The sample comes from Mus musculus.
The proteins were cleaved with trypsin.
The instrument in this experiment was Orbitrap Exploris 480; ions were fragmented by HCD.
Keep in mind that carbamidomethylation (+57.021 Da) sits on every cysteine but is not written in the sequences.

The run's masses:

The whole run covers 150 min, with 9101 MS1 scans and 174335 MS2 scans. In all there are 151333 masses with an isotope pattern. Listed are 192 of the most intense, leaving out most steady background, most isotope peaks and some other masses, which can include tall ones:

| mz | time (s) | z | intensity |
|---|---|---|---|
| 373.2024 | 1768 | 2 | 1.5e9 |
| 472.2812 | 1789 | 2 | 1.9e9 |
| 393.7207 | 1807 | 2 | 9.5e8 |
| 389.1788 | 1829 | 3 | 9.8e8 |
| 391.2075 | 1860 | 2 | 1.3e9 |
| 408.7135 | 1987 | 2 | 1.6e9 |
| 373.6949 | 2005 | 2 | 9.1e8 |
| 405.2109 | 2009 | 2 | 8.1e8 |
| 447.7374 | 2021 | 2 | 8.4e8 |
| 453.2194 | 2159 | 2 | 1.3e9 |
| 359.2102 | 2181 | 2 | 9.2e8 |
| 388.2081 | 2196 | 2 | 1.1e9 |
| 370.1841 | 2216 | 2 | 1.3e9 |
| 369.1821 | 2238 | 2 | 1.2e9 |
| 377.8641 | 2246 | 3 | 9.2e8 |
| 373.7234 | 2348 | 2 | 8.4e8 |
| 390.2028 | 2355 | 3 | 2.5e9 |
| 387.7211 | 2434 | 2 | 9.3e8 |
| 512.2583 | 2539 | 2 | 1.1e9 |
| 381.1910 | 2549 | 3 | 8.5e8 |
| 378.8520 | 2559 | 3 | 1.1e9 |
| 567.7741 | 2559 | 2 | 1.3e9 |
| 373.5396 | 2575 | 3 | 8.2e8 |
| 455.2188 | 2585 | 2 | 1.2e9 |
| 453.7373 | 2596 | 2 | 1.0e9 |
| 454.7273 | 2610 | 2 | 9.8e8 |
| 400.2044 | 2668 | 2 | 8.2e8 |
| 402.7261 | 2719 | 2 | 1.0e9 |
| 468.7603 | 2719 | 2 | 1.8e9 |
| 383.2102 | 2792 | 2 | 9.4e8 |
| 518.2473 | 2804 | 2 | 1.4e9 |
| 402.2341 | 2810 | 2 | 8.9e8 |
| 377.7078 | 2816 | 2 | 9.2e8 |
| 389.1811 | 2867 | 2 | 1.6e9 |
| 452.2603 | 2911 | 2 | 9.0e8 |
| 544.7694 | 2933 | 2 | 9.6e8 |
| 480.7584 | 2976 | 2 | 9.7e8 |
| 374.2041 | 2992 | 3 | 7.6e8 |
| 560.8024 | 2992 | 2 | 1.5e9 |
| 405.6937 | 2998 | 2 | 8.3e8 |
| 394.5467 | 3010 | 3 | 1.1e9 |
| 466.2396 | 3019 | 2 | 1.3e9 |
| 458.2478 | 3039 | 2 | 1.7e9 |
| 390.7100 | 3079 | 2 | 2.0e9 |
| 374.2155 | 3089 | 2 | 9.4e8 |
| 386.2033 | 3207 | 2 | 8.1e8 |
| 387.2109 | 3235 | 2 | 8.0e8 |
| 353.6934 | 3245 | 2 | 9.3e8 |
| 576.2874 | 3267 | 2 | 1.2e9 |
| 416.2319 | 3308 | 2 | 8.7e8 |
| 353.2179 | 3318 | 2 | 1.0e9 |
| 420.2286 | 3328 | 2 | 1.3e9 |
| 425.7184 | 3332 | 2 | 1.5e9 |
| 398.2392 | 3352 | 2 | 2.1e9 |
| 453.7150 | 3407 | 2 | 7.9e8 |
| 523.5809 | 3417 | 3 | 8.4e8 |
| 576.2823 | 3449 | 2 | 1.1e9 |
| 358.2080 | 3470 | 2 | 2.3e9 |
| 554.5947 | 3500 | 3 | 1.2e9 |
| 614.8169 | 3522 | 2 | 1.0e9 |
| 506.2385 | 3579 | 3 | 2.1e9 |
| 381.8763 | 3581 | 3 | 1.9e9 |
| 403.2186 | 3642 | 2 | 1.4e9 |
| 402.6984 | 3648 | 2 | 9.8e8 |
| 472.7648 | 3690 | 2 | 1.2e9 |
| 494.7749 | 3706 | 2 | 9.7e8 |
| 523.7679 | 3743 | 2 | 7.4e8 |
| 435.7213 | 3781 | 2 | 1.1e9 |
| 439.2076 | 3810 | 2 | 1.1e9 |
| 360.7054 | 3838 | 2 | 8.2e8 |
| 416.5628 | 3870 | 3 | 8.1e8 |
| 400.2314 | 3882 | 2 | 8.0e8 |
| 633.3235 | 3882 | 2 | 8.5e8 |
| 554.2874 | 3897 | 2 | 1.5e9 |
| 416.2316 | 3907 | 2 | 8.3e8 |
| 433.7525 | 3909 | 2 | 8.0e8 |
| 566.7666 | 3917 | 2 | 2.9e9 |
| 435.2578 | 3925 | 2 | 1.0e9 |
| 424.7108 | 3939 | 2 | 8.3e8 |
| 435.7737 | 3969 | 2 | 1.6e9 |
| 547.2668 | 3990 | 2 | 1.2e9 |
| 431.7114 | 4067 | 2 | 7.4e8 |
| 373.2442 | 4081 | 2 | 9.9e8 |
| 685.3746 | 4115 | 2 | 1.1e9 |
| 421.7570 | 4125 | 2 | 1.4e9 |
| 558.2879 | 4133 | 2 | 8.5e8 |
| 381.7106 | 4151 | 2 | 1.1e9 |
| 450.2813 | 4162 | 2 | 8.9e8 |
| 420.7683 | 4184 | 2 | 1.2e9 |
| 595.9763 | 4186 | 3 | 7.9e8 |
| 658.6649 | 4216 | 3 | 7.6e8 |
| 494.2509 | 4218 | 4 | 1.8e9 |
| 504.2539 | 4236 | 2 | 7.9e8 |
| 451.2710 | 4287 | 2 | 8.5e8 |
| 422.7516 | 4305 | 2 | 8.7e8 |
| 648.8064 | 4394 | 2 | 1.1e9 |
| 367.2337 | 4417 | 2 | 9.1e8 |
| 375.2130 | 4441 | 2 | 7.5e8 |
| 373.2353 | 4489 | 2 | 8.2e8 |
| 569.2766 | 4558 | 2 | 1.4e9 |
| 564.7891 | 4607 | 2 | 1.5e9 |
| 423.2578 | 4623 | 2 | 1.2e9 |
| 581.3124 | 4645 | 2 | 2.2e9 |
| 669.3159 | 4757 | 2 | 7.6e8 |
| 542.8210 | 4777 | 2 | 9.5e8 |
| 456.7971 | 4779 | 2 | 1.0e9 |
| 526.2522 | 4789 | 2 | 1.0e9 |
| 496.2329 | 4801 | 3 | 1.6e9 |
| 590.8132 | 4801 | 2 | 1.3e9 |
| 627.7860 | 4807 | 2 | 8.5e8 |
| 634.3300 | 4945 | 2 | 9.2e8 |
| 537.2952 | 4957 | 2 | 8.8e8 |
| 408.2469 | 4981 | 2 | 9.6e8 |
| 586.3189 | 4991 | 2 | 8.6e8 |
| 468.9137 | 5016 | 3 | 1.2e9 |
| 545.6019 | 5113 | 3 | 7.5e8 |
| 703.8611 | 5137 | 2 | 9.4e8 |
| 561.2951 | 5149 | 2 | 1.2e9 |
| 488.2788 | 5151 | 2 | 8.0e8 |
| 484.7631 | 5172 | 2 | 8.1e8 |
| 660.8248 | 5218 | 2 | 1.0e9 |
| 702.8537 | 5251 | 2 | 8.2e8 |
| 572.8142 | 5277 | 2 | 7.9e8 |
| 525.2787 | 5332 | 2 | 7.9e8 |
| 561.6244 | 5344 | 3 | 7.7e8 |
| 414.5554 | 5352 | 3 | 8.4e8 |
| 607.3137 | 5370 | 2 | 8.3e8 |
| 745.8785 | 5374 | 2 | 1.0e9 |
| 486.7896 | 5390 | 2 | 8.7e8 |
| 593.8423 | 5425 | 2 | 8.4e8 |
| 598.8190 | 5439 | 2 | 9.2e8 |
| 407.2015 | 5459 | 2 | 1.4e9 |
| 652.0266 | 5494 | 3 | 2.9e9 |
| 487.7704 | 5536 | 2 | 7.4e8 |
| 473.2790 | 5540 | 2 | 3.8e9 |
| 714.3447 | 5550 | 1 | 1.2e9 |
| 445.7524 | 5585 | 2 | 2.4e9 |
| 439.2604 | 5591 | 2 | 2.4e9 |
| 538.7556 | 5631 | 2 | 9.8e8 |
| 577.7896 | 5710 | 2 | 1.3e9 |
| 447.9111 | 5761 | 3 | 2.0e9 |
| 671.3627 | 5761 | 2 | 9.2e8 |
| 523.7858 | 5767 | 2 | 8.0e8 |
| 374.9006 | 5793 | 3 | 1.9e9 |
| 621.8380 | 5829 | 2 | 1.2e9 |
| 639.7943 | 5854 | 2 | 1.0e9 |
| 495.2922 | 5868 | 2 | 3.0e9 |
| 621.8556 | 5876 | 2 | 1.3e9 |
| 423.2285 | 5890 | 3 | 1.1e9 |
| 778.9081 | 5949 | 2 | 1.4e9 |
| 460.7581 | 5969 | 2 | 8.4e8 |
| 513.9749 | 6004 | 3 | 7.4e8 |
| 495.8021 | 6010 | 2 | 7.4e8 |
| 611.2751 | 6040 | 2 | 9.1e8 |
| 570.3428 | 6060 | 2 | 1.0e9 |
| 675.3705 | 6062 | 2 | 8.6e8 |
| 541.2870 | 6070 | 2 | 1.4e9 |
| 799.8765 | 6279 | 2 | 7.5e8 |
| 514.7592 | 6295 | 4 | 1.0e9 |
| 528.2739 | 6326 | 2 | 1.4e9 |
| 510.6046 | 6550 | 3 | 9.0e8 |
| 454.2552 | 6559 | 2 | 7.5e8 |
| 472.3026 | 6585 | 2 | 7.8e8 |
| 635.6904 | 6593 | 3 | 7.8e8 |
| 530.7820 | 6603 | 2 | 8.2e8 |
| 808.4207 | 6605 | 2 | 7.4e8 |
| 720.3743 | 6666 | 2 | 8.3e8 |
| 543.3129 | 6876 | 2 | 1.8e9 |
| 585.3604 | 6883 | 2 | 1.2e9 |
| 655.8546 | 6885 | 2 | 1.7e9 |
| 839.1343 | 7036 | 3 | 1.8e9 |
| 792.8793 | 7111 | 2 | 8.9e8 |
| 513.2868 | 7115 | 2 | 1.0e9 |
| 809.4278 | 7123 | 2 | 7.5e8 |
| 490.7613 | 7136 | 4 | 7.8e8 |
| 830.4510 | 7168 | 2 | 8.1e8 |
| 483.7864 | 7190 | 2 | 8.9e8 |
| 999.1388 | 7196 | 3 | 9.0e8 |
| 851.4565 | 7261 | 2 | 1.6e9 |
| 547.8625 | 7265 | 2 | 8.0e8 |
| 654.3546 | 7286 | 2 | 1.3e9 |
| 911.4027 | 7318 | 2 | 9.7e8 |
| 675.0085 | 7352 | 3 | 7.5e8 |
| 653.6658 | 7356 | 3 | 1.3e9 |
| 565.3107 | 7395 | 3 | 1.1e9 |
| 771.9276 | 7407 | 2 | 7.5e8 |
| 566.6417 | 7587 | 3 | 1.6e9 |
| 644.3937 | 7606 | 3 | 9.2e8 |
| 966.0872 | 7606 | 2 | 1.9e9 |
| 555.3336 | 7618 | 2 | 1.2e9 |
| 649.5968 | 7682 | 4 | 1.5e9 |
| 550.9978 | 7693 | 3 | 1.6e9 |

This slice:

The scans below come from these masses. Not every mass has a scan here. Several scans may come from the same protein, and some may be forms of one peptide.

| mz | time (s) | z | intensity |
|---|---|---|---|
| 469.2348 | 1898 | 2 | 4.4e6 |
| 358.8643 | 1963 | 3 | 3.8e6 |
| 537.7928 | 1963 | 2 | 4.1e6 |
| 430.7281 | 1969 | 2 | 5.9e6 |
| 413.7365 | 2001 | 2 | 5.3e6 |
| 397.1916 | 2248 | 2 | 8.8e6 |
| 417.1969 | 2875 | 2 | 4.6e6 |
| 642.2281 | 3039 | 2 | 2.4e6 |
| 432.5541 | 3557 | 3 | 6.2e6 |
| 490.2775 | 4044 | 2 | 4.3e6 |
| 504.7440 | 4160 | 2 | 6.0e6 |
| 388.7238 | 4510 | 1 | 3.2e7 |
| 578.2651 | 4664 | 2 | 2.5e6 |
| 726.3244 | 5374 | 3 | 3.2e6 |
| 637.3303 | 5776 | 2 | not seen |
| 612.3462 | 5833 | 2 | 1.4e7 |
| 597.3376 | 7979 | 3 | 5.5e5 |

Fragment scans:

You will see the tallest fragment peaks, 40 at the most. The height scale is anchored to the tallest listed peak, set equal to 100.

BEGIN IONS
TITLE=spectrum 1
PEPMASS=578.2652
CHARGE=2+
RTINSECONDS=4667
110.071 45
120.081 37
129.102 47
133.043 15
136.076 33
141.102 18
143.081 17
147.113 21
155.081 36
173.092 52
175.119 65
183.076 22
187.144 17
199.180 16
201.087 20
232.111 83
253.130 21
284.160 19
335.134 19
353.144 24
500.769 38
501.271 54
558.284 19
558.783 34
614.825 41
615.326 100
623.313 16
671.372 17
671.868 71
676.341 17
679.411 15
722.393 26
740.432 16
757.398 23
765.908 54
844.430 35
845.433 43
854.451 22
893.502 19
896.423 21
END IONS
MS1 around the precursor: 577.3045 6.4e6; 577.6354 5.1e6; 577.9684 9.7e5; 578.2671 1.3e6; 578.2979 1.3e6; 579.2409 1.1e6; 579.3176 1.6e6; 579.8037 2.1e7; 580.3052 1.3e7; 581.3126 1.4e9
Hits:
1) CVSWSQFNK	good, 90%
Peak identities: 120.081 imm F | 129.102 y1-H2O+ | 133.043 a1+ | 147.113 y1+ | 232.111 a2+ | 623.313 y5+ | 896.423 y7+

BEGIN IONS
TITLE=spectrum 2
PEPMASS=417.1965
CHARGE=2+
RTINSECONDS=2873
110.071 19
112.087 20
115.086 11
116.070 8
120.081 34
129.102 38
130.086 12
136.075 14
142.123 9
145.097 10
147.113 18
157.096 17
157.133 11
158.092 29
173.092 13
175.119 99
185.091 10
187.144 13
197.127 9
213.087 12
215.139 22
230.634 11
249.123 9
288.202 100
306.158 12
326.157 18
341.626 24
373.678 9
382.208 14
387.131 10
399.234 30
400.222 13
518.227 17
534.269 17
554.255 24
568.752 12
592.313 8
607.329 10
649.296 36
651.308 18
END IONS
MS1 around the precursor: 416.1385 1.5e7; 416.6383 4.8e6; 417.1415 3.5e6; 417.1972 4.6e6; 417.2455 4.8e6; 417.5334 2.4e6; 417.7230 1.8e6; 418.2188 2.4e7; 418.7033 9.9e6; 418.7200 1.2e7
Hits:
1) SPDVEMR	firm, 99%
Peak identities: 112.087 imm R-NH3 | 157.096 a2+ | 158.092 y1-NH3+ | 175.119 y1+ | 185.091 b2+ | 306.158 y2+ | 373.678 y6++ | 534.269 y4+ | 649.296 y5+

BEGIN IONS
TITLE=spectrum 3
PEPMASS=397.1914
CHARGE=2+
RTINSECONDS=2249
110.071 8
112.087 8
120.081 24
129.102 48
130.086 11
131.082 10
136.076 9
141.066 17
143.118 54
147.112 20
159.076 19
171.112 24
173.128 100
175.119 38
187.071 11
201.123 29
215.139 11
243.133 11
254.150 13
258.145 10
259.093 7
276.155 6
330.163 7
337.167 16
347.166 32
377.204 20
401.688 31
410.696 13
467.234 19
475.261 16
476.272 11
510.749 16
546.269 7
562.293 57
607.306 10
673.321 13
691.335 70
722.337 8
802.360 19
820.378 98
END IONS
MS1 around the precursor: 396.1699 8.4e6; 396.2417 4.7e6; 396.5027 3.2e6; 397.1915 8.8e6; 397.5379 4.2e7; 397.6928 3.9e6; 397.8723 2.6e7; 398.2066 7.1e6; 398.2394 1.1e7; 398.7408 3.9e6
Hits:
1) ADMVTEK	good, 90%
Peak identities: 129.102 y1-H2O+ | 130.086 y1-NH3+ | 147.112 y1+ | 159.076 a2+ | 187.071 b2+ | 258.145 y2-H2O+ | 276.155 y2+ | 377.204 y3+ | 476.272 y4+ | 607.306 y5+ | 722.337 y6+
Probably mixed in: VASLEESKGDR [z=3] - 171.112 b2+ | 175.119 y1+ | 347.166 y3+ | 475.261 y4+ | 562.293 y5+ | 691.335 y6+ | 820.378 y7+

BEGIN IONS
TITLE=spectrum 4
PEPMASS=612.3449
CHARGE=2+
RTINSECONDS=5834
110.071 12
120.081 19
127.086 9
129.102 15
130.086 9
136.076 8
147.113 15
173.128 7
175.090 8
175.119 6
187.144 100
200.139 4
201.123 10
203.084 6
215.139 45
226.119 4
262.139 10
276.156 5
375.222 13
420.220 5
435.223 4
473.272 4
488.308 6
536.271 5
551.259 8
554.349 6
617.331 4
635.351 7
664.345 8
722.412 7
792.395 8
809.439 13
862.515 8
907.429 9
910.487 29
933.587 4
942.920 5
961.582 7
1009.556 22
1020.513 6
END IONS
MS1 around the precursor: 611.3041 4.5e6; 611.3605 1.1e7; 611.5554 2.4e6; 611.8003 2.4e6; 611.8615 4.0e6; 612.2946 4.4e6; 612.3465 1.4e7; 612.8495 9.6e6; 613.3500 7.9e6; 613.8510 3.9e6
Hits:
1) TLVTSSFLVEK	firm, 99%
Peak identities: 120.081 imm F | 129.102 y1-H2O+ | 130.086 y1-NH3+ | 147.113 y1+ | 173.128 internal-VT-CO | 187.144 a2+ | 201.123 internal-VT | 215.139 b2+ | 276.156 y2+ | 375.222 y3+ | 435.223 internal-SSFL | 488.308 y4+ | 722.412 y6+ | 809.439 y7+ | 910.487 y8+ | 1009.556 y9+

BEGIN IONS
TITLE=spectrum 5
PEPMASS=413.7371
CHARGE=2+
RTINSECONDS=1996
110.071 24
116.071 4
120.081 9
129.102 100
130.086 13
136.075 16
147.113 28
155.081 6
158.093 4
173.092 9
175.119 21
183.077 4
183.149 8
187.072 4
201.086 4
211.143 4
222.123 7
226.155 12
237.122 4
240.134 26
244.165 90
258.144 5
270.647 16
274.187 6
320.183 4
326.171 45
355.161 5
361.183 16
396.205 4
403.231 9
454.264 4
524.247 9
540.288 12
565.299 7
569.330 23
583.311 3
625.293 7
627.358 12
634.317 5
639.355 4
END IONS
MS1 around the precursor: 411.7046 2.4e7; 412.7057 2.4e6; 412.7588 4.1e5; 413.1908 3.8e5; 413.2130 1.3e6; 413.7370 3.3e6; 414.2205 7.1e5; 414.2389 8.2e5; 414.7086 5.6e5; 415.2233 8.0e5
Hits:
1) EKPLDPK	good, 85%
Peak identities: 129.102 y1-H2O+ | 130.086 y1-NH3+ | 147.113 y1+ | 226.155 y2-H2O+ | 240.134 b2-H2O+ | 244.165 y2+ | 258.144 b2+ | 326.171 internal-PLD | 454.264 y4-H2O+ | 565.299 b5-H2O+ | 569.330 y5+ | 583.311 b5+

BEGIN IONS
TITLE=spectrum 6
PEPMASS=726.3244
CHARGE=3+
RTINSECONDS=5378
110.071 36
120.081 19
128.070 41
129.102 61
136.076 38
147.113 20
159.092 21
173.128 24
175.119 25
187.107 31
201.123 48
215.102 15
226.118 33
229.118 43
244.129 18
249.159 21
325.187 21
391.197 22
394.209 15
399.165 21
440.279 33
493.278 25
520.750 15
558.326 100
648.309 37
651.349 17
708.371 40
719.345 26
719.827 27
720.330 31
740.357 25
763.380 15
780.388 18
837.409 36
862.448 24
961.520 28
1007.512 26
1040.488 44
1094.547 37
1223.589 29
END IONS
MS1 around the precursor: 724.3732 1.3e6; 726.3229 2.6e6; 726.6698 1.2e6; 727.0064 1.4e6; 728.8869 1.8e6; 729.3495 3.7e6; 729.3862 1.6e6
Hits:
1) DKYMAEPWDPSHAPDNFR with an M+1 precursor	good, 90%
Peak identities: 110.071 imm H | 120.081 imm F | 136.076 imm Y | 159.092 imm W | 175.119 y1+ | 226.118 b2-H2O+ | 244.129 b2+ | 399.165 internal-PWD | 520.750 y9++ | 648.309 y5+ | 719.345 y6+ | 719.827 y12++ | 720.330 y12++ isotope | 1040.488 y9+

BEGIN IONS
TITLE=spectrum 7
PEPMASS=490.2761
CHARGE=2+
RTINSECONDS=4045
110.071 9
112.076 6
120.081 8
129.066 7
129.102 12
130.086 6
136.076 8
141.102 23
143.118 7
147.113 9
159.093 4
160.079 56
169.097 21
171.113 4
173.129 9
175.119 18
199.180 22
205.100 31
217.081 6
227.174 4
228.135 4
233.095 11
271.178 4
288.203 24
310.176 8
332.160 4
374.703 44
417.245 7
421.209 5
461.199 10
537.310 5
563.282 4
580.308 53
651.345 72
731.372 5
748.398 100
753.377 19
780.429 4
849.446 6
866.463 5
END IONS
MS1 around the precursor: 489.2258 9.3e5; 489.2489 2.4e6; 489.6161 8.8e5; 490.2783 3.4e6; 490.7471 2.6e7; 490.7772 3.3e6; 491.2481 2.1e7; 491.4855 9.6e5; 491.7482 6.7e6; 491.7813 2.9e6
Hits:
1) LLSEVQYK	good, 90%
Peak identities: 129.102 y1-H2O+ | 130.086 y1-NH3+ | 136.076 imm Y | 147.113 y1+ | 199.180 a2+ | 227.174 b2+ | 310.176 y2+ | 421.209 y3-NH3+ | 753.377 y6+ | 866.463 y7+
Probably mixed in: MTPAYEIR [z=2] - 175.119 y1+ | 233.095 b2+ | 288.203 y2+ | 417.245 y3+ | 580.308 y4+ | 651.345 y5+ | 748.398 y6+ | 849.446 y7+

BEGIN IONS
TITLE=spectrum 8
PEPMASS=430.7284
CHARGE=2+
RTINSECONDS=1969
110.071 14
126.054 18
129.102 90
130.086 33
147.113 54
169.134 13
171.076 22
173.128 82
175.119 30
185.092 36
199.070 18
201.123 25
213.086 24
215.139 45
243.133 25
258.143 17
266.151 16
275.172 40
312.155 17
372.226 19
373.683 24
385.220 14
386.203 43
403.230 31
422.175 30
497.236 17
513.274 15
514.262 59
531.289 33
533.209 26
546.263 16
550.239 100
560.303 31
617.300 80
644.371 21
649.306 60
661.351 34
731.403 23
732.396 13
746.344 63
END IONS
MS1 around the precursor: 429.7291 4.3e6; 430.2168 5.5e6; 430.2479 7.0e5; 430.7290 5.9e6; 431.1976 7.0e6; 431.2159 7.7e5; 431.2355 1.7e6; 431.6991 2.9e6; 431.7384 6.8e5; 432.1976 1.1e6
Hits:
1) ESLQQGAK	firm, 99%
Peak identities: 129.102 y1-H2O+ | 130.086 y1-NH3+ | 147.113 y1+ | 199.070 b2-H2O+ | 201.123 y2-NH3+ | 258.143 y3-NH3+ | 266.151 y5++ | 275.172 y3+ | 312.155 b3-H2O+ | 385.220 y4-H2O+ | 386.203 y4-NH3+ | 403.230 y4+ | 514.262 y5-NH3+ | 531.289 y5+ | 644.371 y6+ | 731.403 y7+

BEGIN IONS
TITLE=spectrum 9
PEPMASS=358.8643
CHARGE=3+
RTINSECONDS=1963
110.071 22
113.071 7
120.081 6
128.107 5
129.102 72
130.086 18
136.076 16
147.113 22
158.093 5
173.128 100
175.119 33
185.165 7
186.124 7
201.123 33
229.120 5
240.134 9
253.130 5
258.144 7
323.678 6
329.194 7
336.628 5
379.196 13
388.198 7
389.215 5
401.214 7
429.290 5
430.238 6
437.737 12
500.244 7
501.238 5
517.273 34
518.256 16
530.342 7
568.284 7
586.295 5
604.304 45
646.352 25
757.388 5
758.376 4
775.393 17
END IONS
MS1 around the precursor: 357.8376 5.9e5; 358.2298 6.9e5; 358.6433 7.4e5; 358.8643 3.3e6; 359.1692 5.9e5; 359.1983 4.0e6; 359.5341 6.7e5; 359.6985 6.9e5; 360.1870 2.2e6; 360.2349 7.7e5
Hits:
1) SLVEKENQK	firm, 99%
Peak identities: 129.102 y1-H2O+ | 130.086 y1-NH3+ | 147.113 y1+ | 173.128 a2+ | 201.123 b2+ | 258.144 y2-NH3+ | 323.678 y5++ | 379.196 y6-H2O++ | 388.198 y6++ | 389.215 y3+ | 437.737 y7++ | 500.244 y4-H2O+ | 518.256 y4+ | 646.352 y5+ | 757.388 y6-H2O+ | 775.393 y6+

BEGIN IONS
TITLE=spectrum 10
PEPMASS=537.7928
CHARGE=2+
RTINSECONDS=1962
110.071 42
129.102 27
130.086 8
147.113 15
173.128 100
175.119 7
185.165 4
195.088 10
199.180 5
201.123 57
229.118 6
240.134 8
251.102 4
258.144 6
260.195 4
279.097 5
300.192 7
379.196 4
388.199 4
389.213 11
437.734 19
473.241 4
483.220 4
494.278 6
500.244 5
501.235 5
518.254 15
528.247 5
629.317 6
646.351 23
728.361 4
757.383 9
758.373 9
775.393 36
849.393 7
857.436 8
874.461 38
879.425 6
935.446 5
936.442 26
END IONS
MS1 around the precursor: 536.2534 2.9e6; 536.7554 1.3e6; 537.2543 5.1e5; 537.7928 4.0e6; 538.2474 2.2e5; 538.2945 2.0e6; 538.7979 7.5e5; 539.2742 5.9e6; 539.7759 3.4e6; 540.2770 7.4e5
Same neutral mass as scan 9, in a different charge state and at about the same time. Recurring here: that scan's b2+, y1+, y3+, y4+, y5+, y6+, y6++ and y7++.
Hits:
1) SLVEKENQK	firm, 99%
Peak identities: 129.102 y1-H2O+ | 130.086 y1-NH3+ | 147.113 y1+ | 173.128 a2+ | 201.123 b2+ | 229.118 internal-VE | 258.144 y2-NH3+ | 300.192 b3+ | 379.196 y6-H2O++ | 388.199 y6++ | 389.213 y3+ | 437.734 y7++ | 494.278 y8++ | 500.244 y4-H2O+ | 501.235 y4-NH3+ | 518.254 y4+ | 646.351 y5+ | 757.383 y6-H2O+ | 758.373 y6-NH3+ | 775.393 y6+ | 857.436 y7-NH3+ | 874.461 y7+

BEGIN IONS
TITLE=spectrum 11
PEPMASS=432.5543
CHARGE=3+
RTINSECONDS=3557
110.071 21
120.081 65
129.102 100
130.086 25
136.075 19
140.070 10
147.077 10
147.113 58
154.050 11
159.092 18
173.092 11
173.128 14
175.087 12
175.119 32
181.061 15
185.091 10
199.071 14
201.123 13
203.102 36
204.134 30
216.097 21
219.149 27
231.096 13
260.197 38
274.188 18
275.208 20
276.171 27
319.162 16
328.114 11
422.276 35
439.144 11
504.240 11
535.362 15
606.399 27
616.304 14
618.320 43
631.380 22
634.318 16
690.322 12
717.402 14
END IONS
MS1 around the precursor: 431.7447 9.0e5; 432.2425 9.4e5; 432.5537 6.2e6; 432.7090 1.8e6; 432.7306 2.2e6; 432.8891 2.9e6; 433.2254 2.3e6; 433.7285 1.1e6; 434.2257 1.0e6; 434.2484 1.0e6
Hits:
1) SQEDTEAIFKK	firm, 99%
Peak identities: 120.081 imm F | 129.102 y1-H2O+ | 130.086 y1-NH3+ | 147.113 y1+ | 199.071 b2-NH3+ | 216.097 b2+ | 275.208 y2+ | 328.114 b3-NH3+ | 422.276 y3+ | 535.362 y4+ | 606.399 y5+

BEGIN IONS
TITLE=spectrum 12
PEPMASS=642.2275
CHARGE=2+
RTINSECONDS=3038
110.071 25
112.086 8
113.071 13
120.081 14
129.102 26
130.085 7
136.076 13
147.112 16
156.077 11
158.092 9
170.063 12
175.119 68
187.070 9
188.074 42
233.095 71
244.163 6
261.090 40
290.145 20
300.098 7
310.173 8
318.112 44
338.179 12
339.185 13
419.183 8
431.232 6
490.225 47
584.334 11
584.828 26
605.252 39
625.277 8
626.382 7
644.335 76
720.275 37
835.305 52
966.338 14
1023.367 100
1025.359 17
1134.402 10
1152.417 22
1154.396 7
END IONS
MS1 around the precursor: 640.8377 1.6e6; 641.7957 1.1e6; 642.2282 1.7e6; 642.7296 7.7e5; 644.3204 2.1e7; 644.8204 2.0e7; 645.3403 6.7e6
Hits:
1) MEGMDDDAEDR	firm, 99%
Peak identities: 112.086 imm R-NH3 | 158.092 y1-NH3+ | 175.119 y1+ | 187.070 internal-EG | 233.095 a2+ | 261.090 b2+ | 290.145 y2+ | 300.098 b3-H2O+ | 318.112 b3+ | 490.225 y4+ | 605.252 y5+ | 720.275 y6+ | 835.305 y7+ | 966.338 y8+ | 1023.367 y9+ | 1134.402 y10-H2O+ | 1152.417 y10+

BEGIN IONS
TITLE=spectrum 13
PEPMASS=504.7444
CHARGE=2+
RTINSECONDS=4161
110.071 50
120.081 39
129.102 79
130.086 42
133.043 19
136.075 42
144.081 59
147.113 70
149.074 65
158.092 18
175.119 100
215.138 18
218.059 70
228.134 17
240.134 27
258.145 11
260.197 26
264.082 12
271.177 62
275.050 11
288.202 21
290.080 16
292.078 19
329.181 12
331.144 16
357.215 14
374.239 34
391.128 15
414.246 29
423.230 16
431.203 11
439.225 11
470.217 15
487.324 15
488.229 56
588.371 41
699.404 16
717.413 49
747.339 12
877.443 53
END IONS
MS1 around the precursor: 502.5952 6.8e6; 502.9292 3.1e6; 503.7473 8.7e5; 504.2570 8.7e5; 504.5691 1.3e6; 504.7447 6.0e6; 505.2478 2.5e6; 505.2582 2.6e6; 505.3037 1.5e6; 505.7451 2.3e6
Hits:
1) MCETLNLK	firm, 99%
Peak identities: 129.102 y1-H2O+ | 130.086 y1-NH3+ | 133.043 imm C(cam) | 147.113 y1+ | 260.197 y2+ | 264.082 a2+ | 292.078 b2+ | 329.181 internal-TLN | 357.215 y3-NH3+ | 374.239 y3+ | 391.128 internal-CET | 439.225 y7++ | 487.324 y4+ | 588.371 y5+ | 699.404 y6-H2O+ | 717.413 y6+ | 877.443 y7+

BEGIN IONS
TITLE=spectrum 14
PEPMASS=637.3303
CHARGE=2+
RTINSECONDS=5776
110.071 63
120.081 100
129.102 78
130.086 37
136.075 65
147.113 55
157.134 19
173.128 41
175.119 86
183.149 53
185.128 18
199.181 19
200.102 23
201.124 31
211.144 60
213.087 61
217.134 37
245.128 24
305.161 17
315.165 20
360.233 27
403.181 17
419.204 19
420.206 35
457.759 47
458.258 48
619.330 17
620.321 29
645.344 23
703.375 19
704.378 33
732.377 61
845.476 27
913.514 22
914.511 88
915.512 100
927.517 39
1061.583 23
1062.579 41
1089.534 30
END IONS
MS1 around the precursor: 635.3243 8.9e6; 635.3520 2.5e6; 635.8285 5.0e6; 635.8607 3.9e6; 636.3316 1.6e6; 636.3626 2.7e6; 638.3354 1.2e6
Hits:
1) LADELSGWVQR	firm, 99%
Peak identities: 157.134 a2+ | 175.119 y1+ | 185.128 b2+ | 645.344 y5+ | 732.377 y6+ | 1089.534 y9+

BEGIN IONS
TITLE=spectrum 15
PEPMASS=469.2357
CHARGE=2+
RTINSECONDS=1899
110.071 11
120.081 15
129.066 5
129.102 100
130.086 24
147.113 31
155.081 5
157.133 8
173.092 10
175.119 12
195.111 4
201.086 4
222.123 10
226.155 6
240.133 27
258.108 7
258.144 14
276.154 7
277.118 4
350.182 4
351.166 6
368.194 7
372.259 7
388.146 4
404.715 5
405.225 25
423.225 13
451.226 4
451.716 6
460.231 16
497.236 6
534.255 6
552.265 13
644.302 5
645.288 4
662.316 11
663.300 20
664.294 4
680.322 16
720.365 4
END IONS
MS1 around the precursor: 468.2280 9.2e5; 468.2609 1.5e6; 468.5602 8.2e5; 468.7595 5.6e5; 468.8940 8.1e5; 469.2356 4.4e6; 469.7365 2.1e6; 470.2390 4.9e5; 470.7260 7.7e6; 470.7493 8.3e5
Hits:
1) EKQEFEK	firm, 99%
Peak identities: 120.081 imm F | 129.102 y1-H2O+ | 130.086 y1-NH3+ | 147.113 y1+ | 240.133 b2-H2O+ | 258.108 internal-QE | 258.144 b2+ | 276.154 y2+ | 277.118 internal-EF | 368.194 b3-H2O+ | 404.715 y6++ | 423.225 y3+ | 460.231 precursor-H2O++ | 497.236 b4-H2O+ | 534.255 y4-H2O+ | 552.265 y4+ | 644.302 b5-H2O+ | 645.288 b5-NH3+ | 662.316 b5+ | 663.300 y5-NH3+ | 680.322 y5+

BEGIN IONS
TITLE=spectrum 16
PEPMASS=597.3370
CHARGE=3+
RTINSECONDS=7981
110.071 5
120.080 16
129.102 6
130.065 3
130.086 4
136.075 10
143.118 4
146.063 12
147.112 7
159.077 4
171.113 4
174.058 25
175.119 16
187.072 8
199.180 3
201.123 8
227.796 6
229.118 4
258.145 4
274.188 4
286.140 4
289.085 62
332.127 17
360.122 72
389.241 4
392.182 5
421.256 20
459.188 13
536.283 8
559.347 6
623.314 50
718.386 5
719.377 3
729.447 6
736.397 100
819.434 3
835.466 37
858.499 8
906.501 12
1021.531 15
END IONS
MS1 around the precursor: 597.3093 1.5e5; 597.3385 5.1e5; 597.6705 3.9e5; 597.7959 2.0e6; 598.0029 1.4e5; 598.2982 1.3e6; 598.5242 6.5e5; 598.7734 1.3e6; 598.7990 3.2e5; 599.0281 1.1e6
Hits:
1) IYDITNVLEGIGLIEK	good, 90%
Peak identities: 129.102 y1-H2O+ | 130.086 y1-NH3+ | 136.075 imm Y | 147.112 y1+ | 258.145 y2-H2O+ | 389.241 y3+ | 392.182 b3+ | 559.347 y5+ | 729.447 y7+ | 819.434 b7+ | 858.499 y8+

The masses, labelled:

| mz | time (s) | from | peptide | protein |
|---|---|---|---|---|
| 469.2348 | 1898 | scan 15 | EKQEFEK | Utp6 |
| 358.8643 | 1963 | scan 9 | SLVEKENQK | a variant or close relative of Ppig |
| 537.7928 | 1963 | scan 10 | SLVEKENQK | a variant or close relative of Ppig |
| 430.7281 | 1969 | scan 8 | ESLQQGAK | Stat6 |
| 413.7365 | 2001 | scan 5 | EKPLDPK | Ppig |
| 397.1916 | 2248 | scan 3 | ADMVTEK | Stat6 |
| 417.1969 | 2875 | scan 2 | SPDVEMR | Utp6 |
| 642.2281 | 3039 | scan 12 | MEGMDDDAEDR | Tjp2 |
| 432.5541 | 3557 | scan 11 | SQEDTEAIFKK | Utp6 |
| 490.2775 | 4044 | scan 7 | LLSEVQYK | Utp6 |
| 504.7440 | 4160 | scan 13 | MCETLNLK | Stat6 |
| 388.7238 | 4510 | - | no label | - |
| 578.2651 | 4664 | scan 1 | CVSWSQFNK | Stat6 |
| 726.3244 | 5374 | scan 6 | DKYMAEPWDPSHAPDNFR with an M+1 precursor | Slc12a4 |
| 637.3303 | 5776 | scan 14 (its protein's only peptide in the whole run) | LADELSGWVQR | Atf6b (rests on one peptide) |
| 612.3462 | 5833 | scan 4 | TLVTSSFLVEK | Stat6 |
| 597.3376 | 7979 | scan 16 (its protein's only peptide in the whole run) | IYDITNVLEGIGLIEK | E2f4 (rests on one peptide) |

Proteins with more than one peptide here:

- Scans 1, 3, 4, 8 and 13: 5 peptides of Signal transducer and transcription activator 6 (Stat6, P52633). These scans cover residues 149-156, 267-277, 313-319, 451-458 and 496-504 of its 837 residues.
- Scans 2, 7, 11 and 15: 4 peptides of U3 small nucleolar RNA-associated protein 6 homolog (Utp6, Q8VCY6). These scans cover residues 196-202, 367-374, 419-425 and 454-464 of its 597 residues.
- Scans 5, 9 and 10: 2 peptides of Peptidyl-prolyl cis-trans isomerase G (Ppig, A2AR02) or of its close relatives.